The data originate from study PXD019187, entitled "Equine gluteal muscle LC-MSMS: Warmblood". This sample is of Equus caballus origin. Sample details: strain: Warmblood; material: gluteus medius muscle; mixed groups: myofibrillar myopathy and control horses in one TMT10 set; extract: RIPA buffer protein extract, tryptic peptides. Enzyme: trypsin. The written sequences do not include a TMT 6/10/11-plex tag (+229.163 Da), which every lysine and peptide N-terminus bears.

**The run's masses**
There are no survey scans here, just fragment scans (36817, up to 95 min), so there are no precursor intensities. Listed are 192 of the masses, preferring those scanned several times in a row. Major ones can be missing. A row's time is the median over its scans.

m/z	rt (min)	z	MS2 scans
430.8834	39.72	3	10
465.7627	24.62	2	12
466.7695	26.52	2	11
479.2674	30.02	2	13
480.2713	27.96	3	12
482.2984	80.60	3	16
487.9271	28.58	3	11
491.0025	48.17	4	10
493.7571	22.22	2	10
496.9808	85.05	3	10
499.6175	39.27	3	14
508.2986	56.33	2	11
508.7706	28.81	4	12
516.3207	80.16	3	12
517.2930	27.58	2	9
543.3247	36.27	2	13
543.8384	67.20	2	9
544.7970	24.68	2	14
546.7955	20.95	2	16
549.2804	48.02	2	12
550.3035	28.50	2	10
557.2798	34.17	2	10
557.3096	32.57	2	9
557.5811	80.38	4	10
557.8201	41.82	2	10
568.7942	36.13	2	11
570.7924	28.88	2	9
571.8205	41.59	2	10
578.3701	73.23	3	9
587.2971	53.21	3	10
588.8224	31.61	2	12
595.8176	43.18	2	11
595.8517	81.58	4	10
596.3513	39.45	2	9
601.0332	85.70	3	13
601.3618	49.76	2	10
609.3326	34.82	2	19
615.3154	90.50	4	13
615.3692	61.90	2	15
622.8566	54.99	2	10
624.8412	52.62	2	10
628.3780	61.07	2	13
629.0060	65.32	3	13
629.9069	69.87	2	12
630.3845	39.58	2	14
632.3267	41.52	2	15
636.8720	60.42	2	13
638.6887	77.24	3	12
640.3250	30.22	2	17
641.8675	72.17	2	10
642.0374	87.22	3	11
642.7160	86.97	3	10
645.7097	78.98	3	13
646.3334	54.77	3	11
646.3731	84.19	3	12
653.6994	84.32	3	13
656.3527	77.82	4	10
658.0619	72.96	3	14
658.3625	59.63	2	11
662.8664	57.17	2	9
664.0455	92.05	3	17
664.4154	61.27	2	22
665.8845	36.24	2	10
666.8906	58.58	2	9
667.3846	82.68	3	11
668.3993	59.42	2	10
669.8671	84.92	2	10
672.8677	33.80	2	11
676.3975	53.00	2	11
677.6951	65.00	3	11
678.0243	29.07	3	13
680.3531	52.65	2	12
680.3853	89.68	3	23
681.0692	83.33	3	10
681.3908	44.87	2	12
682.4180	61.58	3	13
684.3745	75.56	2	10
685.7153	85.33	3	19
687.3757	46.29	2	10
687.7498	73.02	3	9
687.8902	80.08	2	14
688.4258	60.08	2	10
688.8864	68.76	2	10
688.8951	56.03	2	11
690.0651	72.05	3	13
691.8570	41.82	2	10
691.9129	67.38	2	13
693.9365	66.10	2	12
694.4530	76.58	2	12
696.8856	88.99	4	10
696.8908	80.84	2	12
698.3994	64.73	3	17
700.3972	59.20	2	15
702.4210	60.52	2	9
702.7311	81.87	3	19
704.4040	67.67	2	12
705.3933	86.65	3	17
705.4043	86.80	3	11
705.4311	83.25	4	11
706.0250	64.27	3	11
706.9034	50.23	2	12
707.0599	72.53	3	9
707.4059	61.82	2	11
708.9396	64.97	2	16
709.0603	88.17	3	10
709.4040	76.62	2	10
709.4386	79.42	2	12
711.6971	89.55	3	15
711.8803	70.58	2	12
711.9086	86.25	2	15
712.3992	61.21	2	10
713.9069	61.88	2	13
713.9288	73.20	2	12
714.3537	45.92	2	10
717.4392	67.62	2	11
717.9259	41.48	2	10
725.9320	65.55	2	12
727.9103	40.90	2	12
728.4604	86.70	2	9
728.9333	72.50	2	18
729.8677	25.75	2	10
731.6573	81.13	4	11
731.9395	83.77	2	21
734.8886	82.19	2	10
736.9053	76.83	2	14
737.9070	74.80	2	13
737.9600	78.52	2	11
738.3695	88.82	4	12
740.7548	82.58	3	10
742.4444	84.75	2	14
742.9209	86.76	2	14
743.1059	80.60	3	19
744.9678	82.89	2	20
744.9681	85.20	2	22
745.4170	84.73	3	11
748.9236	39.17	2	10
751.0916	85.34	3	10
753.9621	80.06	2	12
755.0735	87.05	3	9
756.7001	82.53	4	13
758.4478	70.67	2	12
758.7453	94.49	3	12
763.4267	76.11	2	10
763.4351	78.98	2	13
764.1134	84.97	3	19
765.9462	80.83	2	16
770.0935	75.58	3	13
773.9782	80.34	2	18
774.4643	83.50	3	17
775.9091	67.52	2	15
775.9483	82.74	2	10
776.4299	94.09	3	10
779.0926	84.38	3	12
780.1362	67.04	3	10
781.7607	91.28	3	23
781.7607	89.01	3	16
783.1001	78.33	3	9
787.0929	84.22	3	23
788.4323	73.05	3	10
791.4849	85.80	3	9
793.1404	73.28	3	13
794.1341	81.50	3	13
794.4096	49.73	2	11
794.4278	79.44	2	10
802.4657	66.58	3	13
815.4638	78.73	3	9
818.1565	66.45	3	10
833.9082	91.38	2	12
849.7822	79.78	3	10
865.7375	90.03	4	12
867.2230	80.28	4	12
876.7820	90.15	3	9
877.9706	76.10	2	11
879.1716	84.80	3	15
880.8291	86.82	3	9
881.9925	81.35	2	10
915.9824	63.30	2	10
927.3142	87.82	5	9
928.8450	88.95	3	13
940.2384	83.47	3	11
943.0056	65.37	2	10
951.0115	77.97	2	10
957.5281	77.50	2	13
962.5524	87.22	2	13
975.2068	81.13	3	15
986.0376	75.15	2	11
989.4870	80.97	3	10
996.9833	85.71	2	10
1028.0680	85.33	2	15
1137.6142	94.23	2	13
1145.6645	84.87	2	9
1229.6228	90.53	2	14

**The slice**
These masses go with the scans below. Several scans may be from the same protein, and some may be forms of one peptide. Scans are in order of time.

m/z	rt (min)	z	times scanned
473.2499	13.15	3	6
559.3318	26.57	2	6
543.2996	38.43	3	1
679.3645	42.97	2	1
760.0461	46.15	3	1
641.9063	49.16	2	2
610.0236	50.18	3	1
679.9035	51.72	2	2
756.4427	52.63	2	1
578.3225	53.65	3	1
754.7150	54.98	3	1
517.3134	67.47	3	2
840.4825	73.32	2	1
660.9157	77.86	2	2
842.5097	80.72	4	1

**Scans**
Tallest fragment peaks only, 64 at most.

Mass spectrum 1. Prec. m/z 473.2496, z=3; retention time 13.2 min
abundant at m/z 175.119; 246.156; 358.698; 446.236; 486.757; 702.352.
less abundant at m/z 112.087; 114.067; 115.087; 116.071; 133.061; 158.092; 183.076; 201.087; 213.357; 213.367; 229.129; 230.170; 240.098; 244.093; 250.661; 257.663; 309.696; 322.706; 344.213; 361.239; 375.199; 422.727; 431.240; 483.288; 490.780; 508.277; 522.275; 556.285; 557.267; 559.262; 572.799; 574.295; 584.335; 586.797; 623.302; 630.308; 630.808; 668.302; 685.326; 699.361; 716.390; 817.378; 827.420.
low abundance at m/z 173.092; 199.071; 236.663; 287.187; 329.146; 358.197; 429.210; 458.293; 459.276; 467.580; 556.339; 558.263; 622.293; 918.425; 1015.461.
Labelled peaks:
- y1, 175.119
- y4, 446.236
- y5, 574.295
- b7^2+, 422.727
- b8^2+, 486.757
- y1-NH3, 158.092
- y4-NH3, 429.210
- y5-H2O, 556.285
- y5-NH3, 557.267
- b7-NH3, 827.420
- R-NH3 immonium, 112.087
- whole tag, 230.170
- y5-NH3 M+1, 558.263
Call: GERAGSGQPSSR
P(correct): 85%
Protein: Transmembrane and coiled-coil domains 6 (A0A9L0SU64)

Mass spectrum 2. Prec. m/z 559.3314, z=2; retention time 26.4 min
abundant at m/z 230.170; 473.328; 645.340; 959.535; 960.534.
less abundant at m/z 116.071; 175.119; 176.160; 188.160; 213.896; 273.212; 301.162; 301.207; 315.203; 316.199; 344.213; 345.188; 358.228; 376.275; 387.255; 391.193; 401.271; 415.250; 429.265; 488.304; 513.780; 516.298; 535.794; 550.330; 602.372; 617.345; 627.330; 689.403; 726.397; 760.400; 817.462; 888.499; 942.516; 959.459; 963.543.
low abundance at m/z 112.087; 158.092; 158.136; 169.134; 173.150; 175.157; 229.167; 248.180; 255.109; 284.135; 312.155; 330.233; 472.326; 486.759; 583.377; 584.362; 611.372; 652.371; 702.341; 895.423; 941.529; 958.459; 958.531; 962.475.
Labelled peaks:
- y1, 376.275
- y2, 473.328
- y3, 602.372
- y4, 689.403
- y6, 817.462
- b1, 301.207
- b2, 358.228
- b3, 429.265
- b4, 516.298
- b5, 645.340
- y3-H2O, 584.362
- b5-H2O, 627.330
- a1, 273.212
- a2, 330.233
- a3, 401.271
- a4, 488.304
- a5, 617.345
- prec-H2O^2+, 550.330
- whole tag, 230.170
Call: AGASEPK
P(correct): 99%
Protein: Myosin-binding protein C, slow-type (MYBPC1, A0A3Q2L3W6)

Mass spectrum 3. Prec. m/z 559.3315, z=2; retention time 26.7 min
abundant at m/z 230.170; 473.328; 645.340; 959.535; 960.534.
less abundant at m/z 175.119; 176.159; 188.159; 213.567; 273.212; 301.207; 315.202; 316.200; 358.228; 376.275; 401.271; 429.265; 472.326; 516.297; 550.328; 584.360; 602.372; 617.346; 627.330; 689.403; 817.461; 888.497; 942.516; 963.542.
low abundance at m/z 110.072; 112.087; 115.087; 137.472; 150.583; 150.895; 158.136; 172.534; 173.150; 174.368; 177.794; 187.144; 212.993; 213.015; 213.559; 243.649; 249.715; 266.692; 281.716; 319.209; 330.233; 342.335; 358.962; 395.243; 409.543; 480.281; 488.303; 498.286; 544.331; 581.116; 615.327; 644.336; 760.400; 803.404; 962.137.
Same precursor as scan 2 and at about the same time. Recurring here: scan 2's b3, b4, b5, y1, y2, y3, y4 and y6.
Labelled peaks:
- y1, 376.275
- y2, 473.328
- y3, 602.372
- y4, 689.403
- y6, 817.461
- b1, 301.207
- b2, 358.228
- b3, 429.265
- b4, 516.297
- b5, 645.340
- y3-H2O, 584.360
- b4-H2O, 498.286
- b5-H2O, 627.330
- a1, 273.212
- a2, 330.233
- a3, 401.271
- a4, 488.303
- a5, 617.346
- prec-H2O^2+, 550.328
- whole tag, 230.170
Call: AGASEPK
P(correct): 99%
Protein: Myosin-binding protein C, slow-type (MYBPC1, A0A3Q2L3W6)

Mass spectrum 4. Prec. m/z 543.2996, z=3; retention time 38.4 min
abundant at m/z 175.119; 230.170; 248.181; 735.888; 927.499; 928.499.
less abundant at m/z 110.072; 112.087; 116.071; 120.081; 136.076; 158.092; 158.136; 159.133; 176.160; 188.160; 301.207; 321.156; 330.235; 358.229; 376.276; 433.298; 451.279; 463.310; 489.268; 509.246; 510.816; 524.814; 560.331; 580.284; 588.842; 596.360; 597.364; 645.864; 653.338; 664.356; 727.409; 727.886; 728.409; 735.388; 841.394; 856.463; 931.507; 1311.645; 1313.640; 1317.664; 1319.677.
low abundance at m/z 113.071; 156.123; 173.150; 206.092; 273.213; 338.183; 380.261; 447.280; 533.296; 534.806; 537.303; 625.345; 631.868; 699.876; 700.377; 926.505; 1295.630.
Labelled peaks:
- y1, 175.119
- y2, 338.183
- y4, 509.246
- y5, 580.284
- y7, 841.394
- y9^2+, 664.356
- b1, 301.207
- b4^2+, 451.279
- b5^2+, 524.814
- b6^2+, 560.331
- b7^2+, 588.842
- b8^2+, 645.864
- y1-NH3, 158.092
- y2-NH3, 321.156
- a1, 273.213
- prec-H2O^3+, 537.303
- R-NH3 immonium, 112.087
- F immonium, 120.081
- Y immonium, 136.076
- whole tag, 230.170
Call: AKENFAGNYR
P(correct): 99%
Protein: Myosin-binding protein C, slow-type (MYBPC1, A0A3Q2L3W6)

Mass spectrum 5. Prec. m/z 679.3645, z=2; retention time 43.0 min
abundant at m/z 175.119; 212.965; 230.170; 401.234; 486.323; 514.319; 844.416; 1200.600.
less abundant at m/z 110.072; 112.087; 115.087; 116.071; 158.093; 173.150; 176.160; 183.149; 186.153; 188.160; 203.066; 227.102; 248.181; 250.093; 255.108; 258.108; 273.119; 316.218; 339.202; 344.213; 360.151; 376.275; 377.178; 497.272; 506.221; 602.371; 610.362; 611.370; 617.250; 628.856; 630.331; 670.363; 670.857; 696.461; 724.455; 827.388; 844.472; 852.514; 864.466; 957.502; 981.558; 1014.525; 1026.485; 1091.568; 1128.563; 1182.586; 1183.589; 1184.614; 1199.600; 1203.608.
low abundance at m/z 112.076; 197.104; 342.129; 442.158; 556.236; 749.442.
Labelled peaks:
- y1, 175.119
- y3, 377.178
- y4, 506.221
- y7, 844.416
- y8, 957.502
- y9, 1014.525
- b1, 344.213
- b2, 401.234
- b3, 514.319
- b4, 611.370
- b5, 724.455
- b6, 852.514
- b7, 981.558
- y1-NH3, 158.093
- y2-NH3, 273.119
- y3-NH3, 360.151
- y5-NH3, 617.250
- y7-NH3, 827.388
- a1, 316.218
- a3, 486.323
- a5, 696.461
- prec-H2O^2+, 670.363
- prec-NH3^2+, 670.857
- SD internal, 203.066
- QE internal, 258.108
- PIQ internal, 339.202
- R-NH3 immonium, 112.087
- whole tag, 230.170
Call: NGLPIQESDR
P(correct): 99%
Protein: Myosin-binding protein C, slow-type (MYBPC1, A0A3Q2L3W6)

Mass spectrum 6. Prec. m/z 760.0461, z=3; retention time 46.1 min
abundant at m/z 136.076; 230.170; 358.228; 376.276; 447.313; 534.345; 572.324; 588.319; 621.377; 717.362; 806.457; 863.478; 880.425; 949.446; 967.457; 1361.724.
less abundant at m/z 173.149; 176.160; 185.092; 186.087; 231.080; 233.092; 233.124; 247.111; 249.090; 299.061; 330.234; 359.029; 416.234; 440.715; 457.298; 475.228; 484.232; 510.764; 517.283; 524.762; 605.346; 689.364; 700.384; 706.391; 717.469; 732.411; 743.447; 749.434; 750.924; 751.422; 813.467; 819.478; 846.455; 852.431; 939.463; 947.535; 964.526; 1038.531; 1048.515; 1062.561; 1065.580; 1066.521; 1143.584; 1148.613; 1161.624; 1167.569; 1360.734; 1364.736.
Labelled peaks:
- y1, 376.276
- y2, 447.313
- y3, 534.345
- y4, 621.377
- y5, 749.434
- y6, 806.457
- y7, 863.478
- y8, 964.526
- y9, 1065.580
- b2, 416.234
- b3, 517.283
- b4, 588.319
- b5, 717.362
- b6, 880.425
- b7, 967.457
- b8, 1066.521
- y5-NH3, 732.411
- y7-NH3, 846.455
- y10-CH4SO, 1148.613
- b7-H2O, 949.446
- b8-H2O, 1048.515
- a5, 689.364
- a6, 852.431
- a7, 939.463
- a8, 1038.531
- GQ internal, 186.087
- M[Oxidation]T-H2O internal, 231.080
- VM[Oxidation] internal, 247.111
- M[Oxidation]T internal, 249.090
- Y immonium, 136.076
- whole tag, 230.170
Call: ADTAEYSVM[Oxidation]TTGGQSSAK
P(correct): 99%
Protein: Myosin-binding protein C, slow-type (MYBPC1, A0A3Q2L3W6)
Apparently also in the isolation window: QVDQLTNDK [z=2] - b2 457.298, b3 572.324, y3 605.346, b4 700.384, y4 706.391, b5 813.467, y5 819.478, y6 947.535, y7 1062.561, b8 1143.584, y8 1161.624

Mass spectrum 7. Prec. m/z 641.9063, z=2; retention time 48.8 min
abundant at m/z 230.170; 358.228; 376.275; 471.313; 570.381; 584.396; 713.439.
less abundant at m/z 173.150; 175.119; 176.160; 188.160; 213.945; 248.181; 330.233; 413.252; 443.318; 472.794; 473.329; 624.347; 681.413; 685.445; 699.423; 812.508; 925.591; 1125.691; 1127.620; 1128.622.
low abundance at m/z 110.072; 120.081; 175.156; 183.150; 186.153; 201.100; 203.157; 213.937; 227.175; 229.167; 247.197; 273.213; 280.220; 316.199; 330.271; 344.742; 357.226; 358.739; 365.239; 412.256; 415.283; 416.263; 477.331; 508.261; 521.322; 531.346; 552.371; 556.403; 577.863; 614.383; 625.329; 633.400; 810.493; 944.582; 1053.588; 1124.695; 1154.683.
Labelled peaks:
- y1, 376.275
- y2, 473.329
- y3, 570.381
- y4, 699.423
- y5, 812.508
- y6, 925.591
- b1, 358.228
- b2, 471.313
- b3, 584.396
- b4, 713.439
- b5, 810.493
- y3-H2O, 552.371
- y4-H2O, 681.413
- a1, 330.233
- a2, 443.318
- a3, 556.403
- a4, 685.445
- prec-NH3^2+, 633.400
- II internal, 227.175
- whole tag, 230.170
Call: QIIEPPK
P(correct): 99%
Protein: Myosin-binding protein C, slow-type (MYBPC1, A0A3Q2L3W6)

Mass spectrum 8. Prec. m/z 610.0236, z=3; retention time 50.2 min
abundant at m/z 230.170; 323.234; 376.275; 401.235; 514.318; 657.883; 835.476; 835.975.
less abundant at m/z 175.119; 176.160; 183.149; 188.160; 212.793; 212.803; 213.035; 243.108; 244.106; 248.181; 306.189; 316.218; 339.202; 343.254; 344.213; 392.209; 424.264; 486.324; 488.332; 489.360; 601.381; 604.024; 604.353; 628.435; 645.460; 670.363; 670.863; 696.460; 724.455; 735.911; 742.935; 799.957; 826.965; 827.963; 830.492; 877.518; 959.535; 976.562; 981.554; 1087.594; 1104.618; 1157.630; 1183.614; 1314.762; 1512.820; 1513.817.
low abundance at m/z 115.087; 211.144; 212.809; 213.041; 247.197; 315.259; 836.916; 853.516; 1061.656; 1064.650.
Against scan 5, this peptide measures about 470.33 Da heavier. Recurring here: scan 5's b1, b2, b3, b5 and b7. Moved by the same mass: scan 5's y1 to 645.460 (y3 here), y4 to 976.562 (y6 here), y7 to 1314.762 (y9 here).
Labelled peaks:
- y1, 376.275
- y2, 489.360
- y3, 645.460
- y3^2+, 323.234
- y5^2+, 424.264
- y6, 976.562
- y7, 1104.618
- y9, 1314.762
- y9^2+, 657.883
- y11^2+, 742.935
- b1, 344.213
- b2, 401.235
- b3, 514.318
- b5, 724.455
- b7, 981.554
- b9, 1183.614
- b10^2+, 670.363
- y3-NH3, 628.435
- y5-NH3, 830.492
- y6-NH3, 959.535
- y7-NH3, 1087.594
- a1, 316.218
- a3, 486.324
- a5, 696.460
- prec-H2O^3+, 604.024
- prec-NH3^3+, 604.353
- LP-CO internal, 183.149
- LP internal, 211.144
- PIQ internal, 339.202
- whole tag, 230.170
- b10^2+ M+1, 670.863
Call: NGLPIQESDRLK
P(correct): 99%
Protein: Myosin-binding protein C, slow-type (MYBPC1, A0A3Q2L3W6)

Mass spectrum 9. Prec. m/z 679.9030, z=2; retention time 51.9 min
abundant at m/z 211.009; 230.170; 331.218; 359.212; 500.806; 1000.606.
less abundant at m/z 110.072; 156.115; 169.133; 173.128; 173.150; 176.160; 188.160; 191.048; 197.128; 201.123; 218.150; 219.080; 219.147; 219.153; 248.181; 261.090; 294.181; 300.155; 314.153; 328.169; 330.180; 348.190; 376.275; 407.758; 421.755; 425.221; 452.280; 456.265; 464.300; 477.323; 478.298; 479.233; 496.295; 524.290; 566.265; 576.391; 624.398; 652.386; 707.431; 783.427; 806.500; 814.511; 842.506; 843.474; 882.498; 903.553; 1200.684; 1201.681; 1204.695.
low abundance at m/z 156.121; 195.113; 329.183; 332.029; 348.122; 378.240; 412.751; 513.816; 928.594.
Labelled peaks:
- y1, 376.275
- y2, 477.323
- y3, 576.391
- y4, 707.431
- y5, 806.500
- y6, 903.553
- y6^2+, 452.280
- y7, 1000.606
- y7^2+, 500.806
- b1, 359.212
- b2, 456.265
- b4, 652.386
- b5, 783.427
- b6, 882.498
- a1, 331.218
- a4, 624.398
- PV-CO internal, 169.133
- VT-CO internal, 173.128
- PP internal, 195.113
- PV internal, 197.128
- VT internal, 201.123
- PPV internal, 294.181
- PVM internal, 328.169
- VMV internal, 330.180
- PPVM internal, 425.221
- PPVMV internal, 524.290
- whole tag, 230.170
Call: EPPVMVTK
P(correct): 99%
Protein: Myosin-binding protein C, slow-type (MYBPC1, A0A3Q2L3W6)

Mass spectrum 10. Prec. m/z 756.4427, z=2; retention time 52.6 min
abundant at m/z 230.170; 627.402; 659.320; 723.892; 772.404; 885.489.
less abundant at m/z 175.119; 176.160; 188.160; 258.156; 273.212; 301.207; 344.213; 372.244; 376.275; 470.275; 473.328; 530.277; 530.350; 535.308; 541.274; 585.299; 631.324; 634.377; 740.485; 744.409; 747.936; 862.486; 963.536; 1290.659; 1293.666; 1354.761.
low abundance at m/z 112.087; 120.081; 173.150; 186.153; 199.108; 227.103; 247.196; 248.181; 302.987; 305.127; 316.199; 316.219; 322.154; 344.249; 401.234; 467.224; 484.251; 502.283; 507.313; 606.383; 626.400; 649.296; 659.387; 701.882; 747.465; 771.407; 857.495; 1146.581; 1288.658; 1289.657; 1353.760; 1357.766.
Labelled peaks:
- y1, 376.275
- y2, 473.328
- y3, 530.350
- y4, 627.402
- y5, 740.485
- b1, 344.213
- b2, 401.234
- b3, 530.277
- b4, 659.320
- b5, 772.404
- b6, 885.489
- a1, 316.219
- a3, 502.283
- a4, 631.324
- a5, 744.409
- a6, 857.495
- prec-NH3^2+, 747.936
- whole tag, 230.170
Call: NGEEIIPGPK
P(correct): 99%
Protein: Myosin-binding protein C, slow-type (MYBPC1, A0A3Q2L3W6)
Apparently also in the isolation window: AAYVLDTPEM[Oxidation]R [z=2] - y1 175.119, y2 322.154, b2 372.244, b3 535.308, b4 634.377, y5 649.296, b5 747.465, b6 862.486, b7 963.536

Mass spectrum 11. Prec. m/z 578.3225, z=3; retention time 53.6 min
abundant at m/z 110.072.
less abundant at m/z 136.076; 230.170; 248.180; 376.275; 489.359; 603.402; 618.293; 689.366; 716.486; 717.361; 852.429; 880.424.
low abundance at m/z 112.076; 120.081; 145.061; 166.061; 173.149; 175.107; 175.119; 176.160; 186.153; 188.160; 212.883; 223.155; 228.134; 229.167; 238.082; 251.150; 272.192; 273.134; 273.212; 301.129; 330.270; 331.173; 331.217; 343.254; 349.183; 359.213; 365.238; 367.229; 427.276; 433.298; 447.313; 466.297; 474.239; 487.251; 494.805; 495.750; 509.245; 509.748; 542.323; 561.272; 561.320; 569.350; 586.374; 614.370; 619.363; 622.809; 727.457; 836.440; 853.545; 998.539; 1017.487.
Labelled peaks:
- y1, 376.275
- y2, 489.359
- y3, 603.402
- y4, 716.486
- y5, 853.545
- y5^2+, 427.276
- b1, 359.213
- b2, 474.239
- b3, 561.272
- b4, 618.293
- b5, 717.361
- b6, 880.424
- b7, 1017.487
- b7^2+, 509.245
- b9^2+, 622.809
- y3-NH3, 586.374
- a1, 331.217
- a5, 689.366
- a6, 852.429
- SG internal, 145.061
- HI-CO internal, 223.155
- IN internal, 228.134
- HI internal, 251.150
- YH-CO internal, 273.134
- YH internal, 301.129
- H immonium, 110.072
- Y immonium, 136.076
- whole tag, 230.170
- b7^2+ M+1, 509.748
Call: EDSGVYHINLK
P(correct): 99%
Protein: Myosin-binding protein C, slow-type (MYBPC1, A0A3Q2L3W6)

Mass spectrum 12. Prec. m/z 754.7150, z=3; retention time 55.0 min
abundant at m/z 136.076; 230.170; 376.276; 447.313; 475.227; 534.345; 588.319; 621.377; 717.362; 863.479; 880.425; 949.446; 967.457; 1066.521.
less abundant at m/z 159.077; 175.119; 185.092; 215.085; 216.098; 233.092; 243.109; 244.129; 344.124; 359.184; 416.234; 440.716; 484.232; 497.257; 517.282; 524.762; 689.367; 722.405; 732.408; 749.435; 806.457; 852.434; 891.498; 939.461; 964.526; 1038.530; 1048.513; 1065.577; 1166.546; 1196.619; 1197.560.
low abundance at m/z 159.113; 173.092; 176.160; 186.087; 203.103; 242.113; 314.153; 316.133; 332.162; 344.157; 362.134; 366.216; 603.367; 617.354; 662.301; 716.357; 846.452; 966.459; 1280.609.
Against scan 6, the neutral mass is about 15.99 Da lighter. Shared peaks include scan 6's y2, y3, y4, y5, y6, y7, y8 and y9.
Labelled peaks:
- y1, 376.276
- y2, 447.313
- y3, 534.345
- y4, 621.377
- y5, 749.435
- y6, 806.457
- y7, 863.479
- y8, 964.526
- y9, 1065.577
- y10, 1196.619
- b2, 416.234
- b3, 517.282
- b4, 588.319
- b5, 717.362
- b6, 880.425
- b7, 967.457
- b8, 1066.521
- b9, 1197.560
- y4-H2O, 603.367
- y5-NH3, 732.408
- y5-H2O^2+, 366.216
- y7-NH3, 846.452
- b7-H2O, 949.446
- b8-H2O, 1048.513
- b10-H2O, 1280.609
- a5, 689.367
- a6, 852.434
- a7, 939.461
- a8, 1038.530
- TG internal, 159.077
- TA internal, 173.092
- TT-H2O internal, 185.092
- GQ internal, 186.087
- TT internal, 203.103
- MT-H2O internal, 215.085
- QS internal, 216.098
- MT internal, 233.092
- GGQ internal, 243.109
- VMT-H2O internal, 314.153
- VMT internal, 332.162
- TGGQ internal, 344.157
- Y immonium, 136.076
- whole tag, 230.170
Call: ADTAEYSVMTTGGQSSAK
P(correct): 99%
Protein: Myosin-binding protein C, slow-type (MYBPC1, A0A3Q2L3W6)

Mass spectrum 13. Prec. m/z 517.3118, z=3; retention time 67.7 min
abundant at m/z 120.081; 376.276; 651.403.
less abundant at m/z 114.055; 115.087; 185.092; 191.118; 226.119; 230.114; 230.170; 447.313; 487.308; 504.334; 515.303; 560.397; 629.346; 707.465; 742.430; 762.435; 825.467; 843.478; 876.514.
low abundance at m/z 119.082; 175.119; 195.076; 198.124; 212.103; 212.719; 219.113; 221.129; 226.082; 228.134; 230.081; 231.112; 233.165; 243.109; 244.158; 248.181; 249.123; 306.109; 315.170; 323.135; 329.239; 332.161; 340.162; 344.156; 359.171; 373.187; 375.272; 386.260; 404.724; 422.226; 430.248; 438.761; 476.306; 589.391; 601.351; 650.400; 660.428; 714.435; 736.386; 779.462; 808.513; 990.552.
Labelled peaks:
- y1, 376.276
- y2, 447.313
- y3, 560.397
- y4, 707.465
- y5, 808.513
- b1, 329.239
- b2, 386.260
- b3, 515.303
- b4, 629.346
- b5, 742.430
- b6, 843.478
- b7, 990.552
- b6-H2O, 825.467
- a3, 487.308
- a4, 601.351
- a5, 714.435
- TF-CO internal, 221.129
- NI internal, 228.134
- TF-H2O internal, 231.112
- TF internal, 249.123
- F immonium, 120.081
- whole tag, 230.170
Call: VGENITFIAK
P(correct): 99%
Protein: Myosin-binding protein C, slow-type (MYBPC1, A0A3Q2L3W6)

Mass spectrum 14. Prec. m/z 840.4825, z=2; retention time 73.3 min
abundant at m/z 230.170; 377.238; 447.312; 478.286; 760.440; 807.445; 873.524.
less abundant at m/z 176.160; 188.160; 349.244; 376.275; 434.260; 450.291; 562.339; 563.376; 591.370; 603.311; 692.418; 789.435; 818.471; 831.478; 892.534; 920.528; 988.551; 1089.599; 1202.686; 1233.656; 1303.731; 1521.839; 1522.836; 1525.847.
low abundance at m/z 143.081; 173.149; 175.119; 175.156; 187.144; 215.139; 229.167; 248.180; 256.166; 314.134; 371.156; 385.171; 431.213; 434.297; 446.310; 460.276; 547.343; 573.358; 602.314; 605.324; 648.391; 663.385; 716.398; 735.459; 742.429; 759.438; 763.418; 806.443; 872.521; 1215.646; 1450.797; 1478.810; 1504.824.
Labelled peaks:
- y1, 376.275
- y2, 447.312
- y3, 562.339
- y4, 663.385
- y5, 760.440
- y6, 873.524
- y7, 988.551
- y8, 1089.599
- y9, 1202.686
- y10, 1303.731
- b1, 377.238
- b2, 478.286
- b3, 591.370
- b4, 692.418
- b5, 807.445
- b6, 920.528
- b9, 1233.656
- y5-H2O, 742.429
- b2-H2O, 460.276
- b3-H2O, 573.358
- b5-H2O, 789.435
- b9-H2O, 1215.646
- a1, 349.244
- a2, 450.291
- a3, 563.376
- a6, 892.534
- prec-H2O^2+, 831.478
- TI-CO internal, 187.144
- TI internal, 215.139
- PTD internal, 314.134
- PTDA internal, 385.171
- TITD internal, 431.213
- whole tag, 230.170
Call: FTITDLPTDAK
P(correct): 99%
Protein: Myosin-binding protein C, slow-type (MYBPC1, A0A3Q2L3W6)

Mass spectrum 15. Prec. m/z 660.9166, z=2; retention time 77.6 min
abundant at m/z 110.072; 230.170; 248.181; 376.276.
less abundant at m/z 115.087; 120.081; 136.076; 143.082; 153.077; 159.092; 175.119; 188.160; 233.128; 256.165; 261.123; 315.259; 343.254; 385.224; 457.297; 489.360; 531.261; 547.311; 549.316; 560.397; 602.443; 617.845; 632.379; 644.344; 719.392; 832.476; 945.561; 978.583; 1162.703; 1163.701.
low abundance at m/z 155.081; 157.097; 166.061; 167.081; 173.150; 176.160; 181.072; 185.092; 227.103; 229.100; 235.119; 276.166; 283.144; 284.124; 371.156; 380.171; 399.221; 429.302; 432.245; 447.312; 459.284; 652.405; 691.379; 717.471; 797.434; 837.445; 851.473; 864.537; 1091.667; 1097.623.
Labelled peaks:
- y1, 376.276
- y2, 489.360
- y3, 602.443
- y4, 717.471
- y5, 864.537
- y6, 978.583
- b1, 343.254
- b2, 457.297
- b4, 719.392
- b5, 832.476
- b6, 945.561
- a1, 315.259
- a2, 429.302
- prec-NH3^2+, 652.405
- F immonium, 120.081
- whole tag, 230.170
Call: LNFDLIK
P(correct): 99%
Protein: Myosin-binding protein C, slow-type (MYBPC1, A0A3Q2L3W6)

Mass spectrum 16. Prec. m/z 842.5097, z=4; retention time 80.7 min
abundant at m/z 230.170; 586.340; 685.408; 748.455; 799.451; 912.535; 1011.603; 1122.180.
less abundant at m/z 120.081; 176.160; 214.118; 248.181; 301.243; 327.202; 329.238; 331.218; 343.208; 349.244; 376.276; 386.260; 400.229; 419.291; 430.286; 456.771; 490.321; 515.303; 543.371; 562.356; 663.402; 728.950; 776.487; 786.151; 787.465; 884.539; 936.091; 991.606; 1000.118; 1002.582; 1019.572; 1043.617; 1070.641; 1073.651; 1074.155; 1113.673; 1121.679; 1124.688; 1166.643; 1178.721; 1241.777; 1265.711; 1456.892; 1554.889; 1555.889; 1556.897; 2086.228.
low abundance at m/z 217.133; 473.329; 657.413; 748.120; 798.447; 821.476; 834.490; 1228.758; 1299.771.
Labelled peaks:
- y1, 376.276
- y2, 562.356
- y3, 663.402
- y4, 776.487
- y6, 1002.582
- y8, 1456.892
- y8^2+, 728.950
- y10^2+, 936.091
- y11^2+, 1000.118
- y12^2+, 1073.651
- y13^2+, 1122.180
- y13^3+, 748.455
- y14^2+, 1178.721
- y14^3+, 786.151
- b1, 329.238
- b2, 386.260
- b3, 515.303
- b4, 586.340
- b5, 685.408
- b6, 799.451
- b7, 912.535
- b8, 1011.603
- b9, 1124.688
- y11-NH3^2+, 991.606
- y13-NH3^2+, 1113.673
- a1, 301.243
- a5, 657.413
- a7, 884.539
- VN internal, 214.118
- VNL internal, 327.202
- PFQGK internal, 787.465
- F immonium, 120.081
- whole tag, 230.170
- y12^2+ M+1, 1074.155
Call: VGEAVNLVIPFQGKPKPELTWK
P(correct): 99%
Protein: Myosin-binding protein C, slow-type (MYBPC1, A0A3Q2L3W6)

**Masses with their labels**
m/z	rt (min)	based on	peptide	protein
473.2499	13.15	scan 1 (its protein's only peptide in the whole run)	GERAGSGQPSSR	Transmembrane and coiled-coil domains 6 (A0A9L0SU64) (rests on one peptide)
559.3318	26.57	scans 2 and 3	AGASEPK	MYBPC1
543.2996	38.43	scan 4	AKENFAGNYR	MYBPC1
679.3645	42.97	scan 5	NGLPIQESDR	MYBPC1
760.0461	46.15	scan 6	ADTAEYSVM[Oxidation]TTGGQSSAK	MYBPC1
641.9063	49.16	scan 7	QIIEPPK	MYBPC1
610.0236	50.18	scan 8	NGLPIQESDRLK	MYBPC1
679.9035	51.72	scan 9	EPPVMVTK	MYBPC1
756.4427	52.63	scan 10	NGEEIIPGPK	MYBPC1
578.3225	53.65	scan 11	EDSGVYHINLK	MYBPC1
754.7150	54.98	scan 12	ADTAEYSVMTTGGQSSAK	MYBPC1
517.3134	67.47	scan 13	VGENITFIAK	MYBPC1
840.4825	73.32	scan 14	FTITDLPTDAK	MYBPC1
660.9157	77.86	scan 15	LNFDLIK	MYBPC1
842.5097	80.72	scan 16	VGEAVNLVIPFQGKPKPELTWK	MYBPC1

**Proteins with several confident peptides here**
- Scans 2, 3, 4, 5, 6, 7, 8, 9, 10, 11, 12, 13, 14, 15 and 16: 13 peptides of Myosin-binding protein C, slow-type (MYBPC1, A0A3Q2L3W6). These scans cover residues 108-117, 169-178, 376-383, 414-423, 445-462, 504-515, 629-639, 706-712, 814-824, 835-841, 851-857 and 872-893 of its 1189 residues.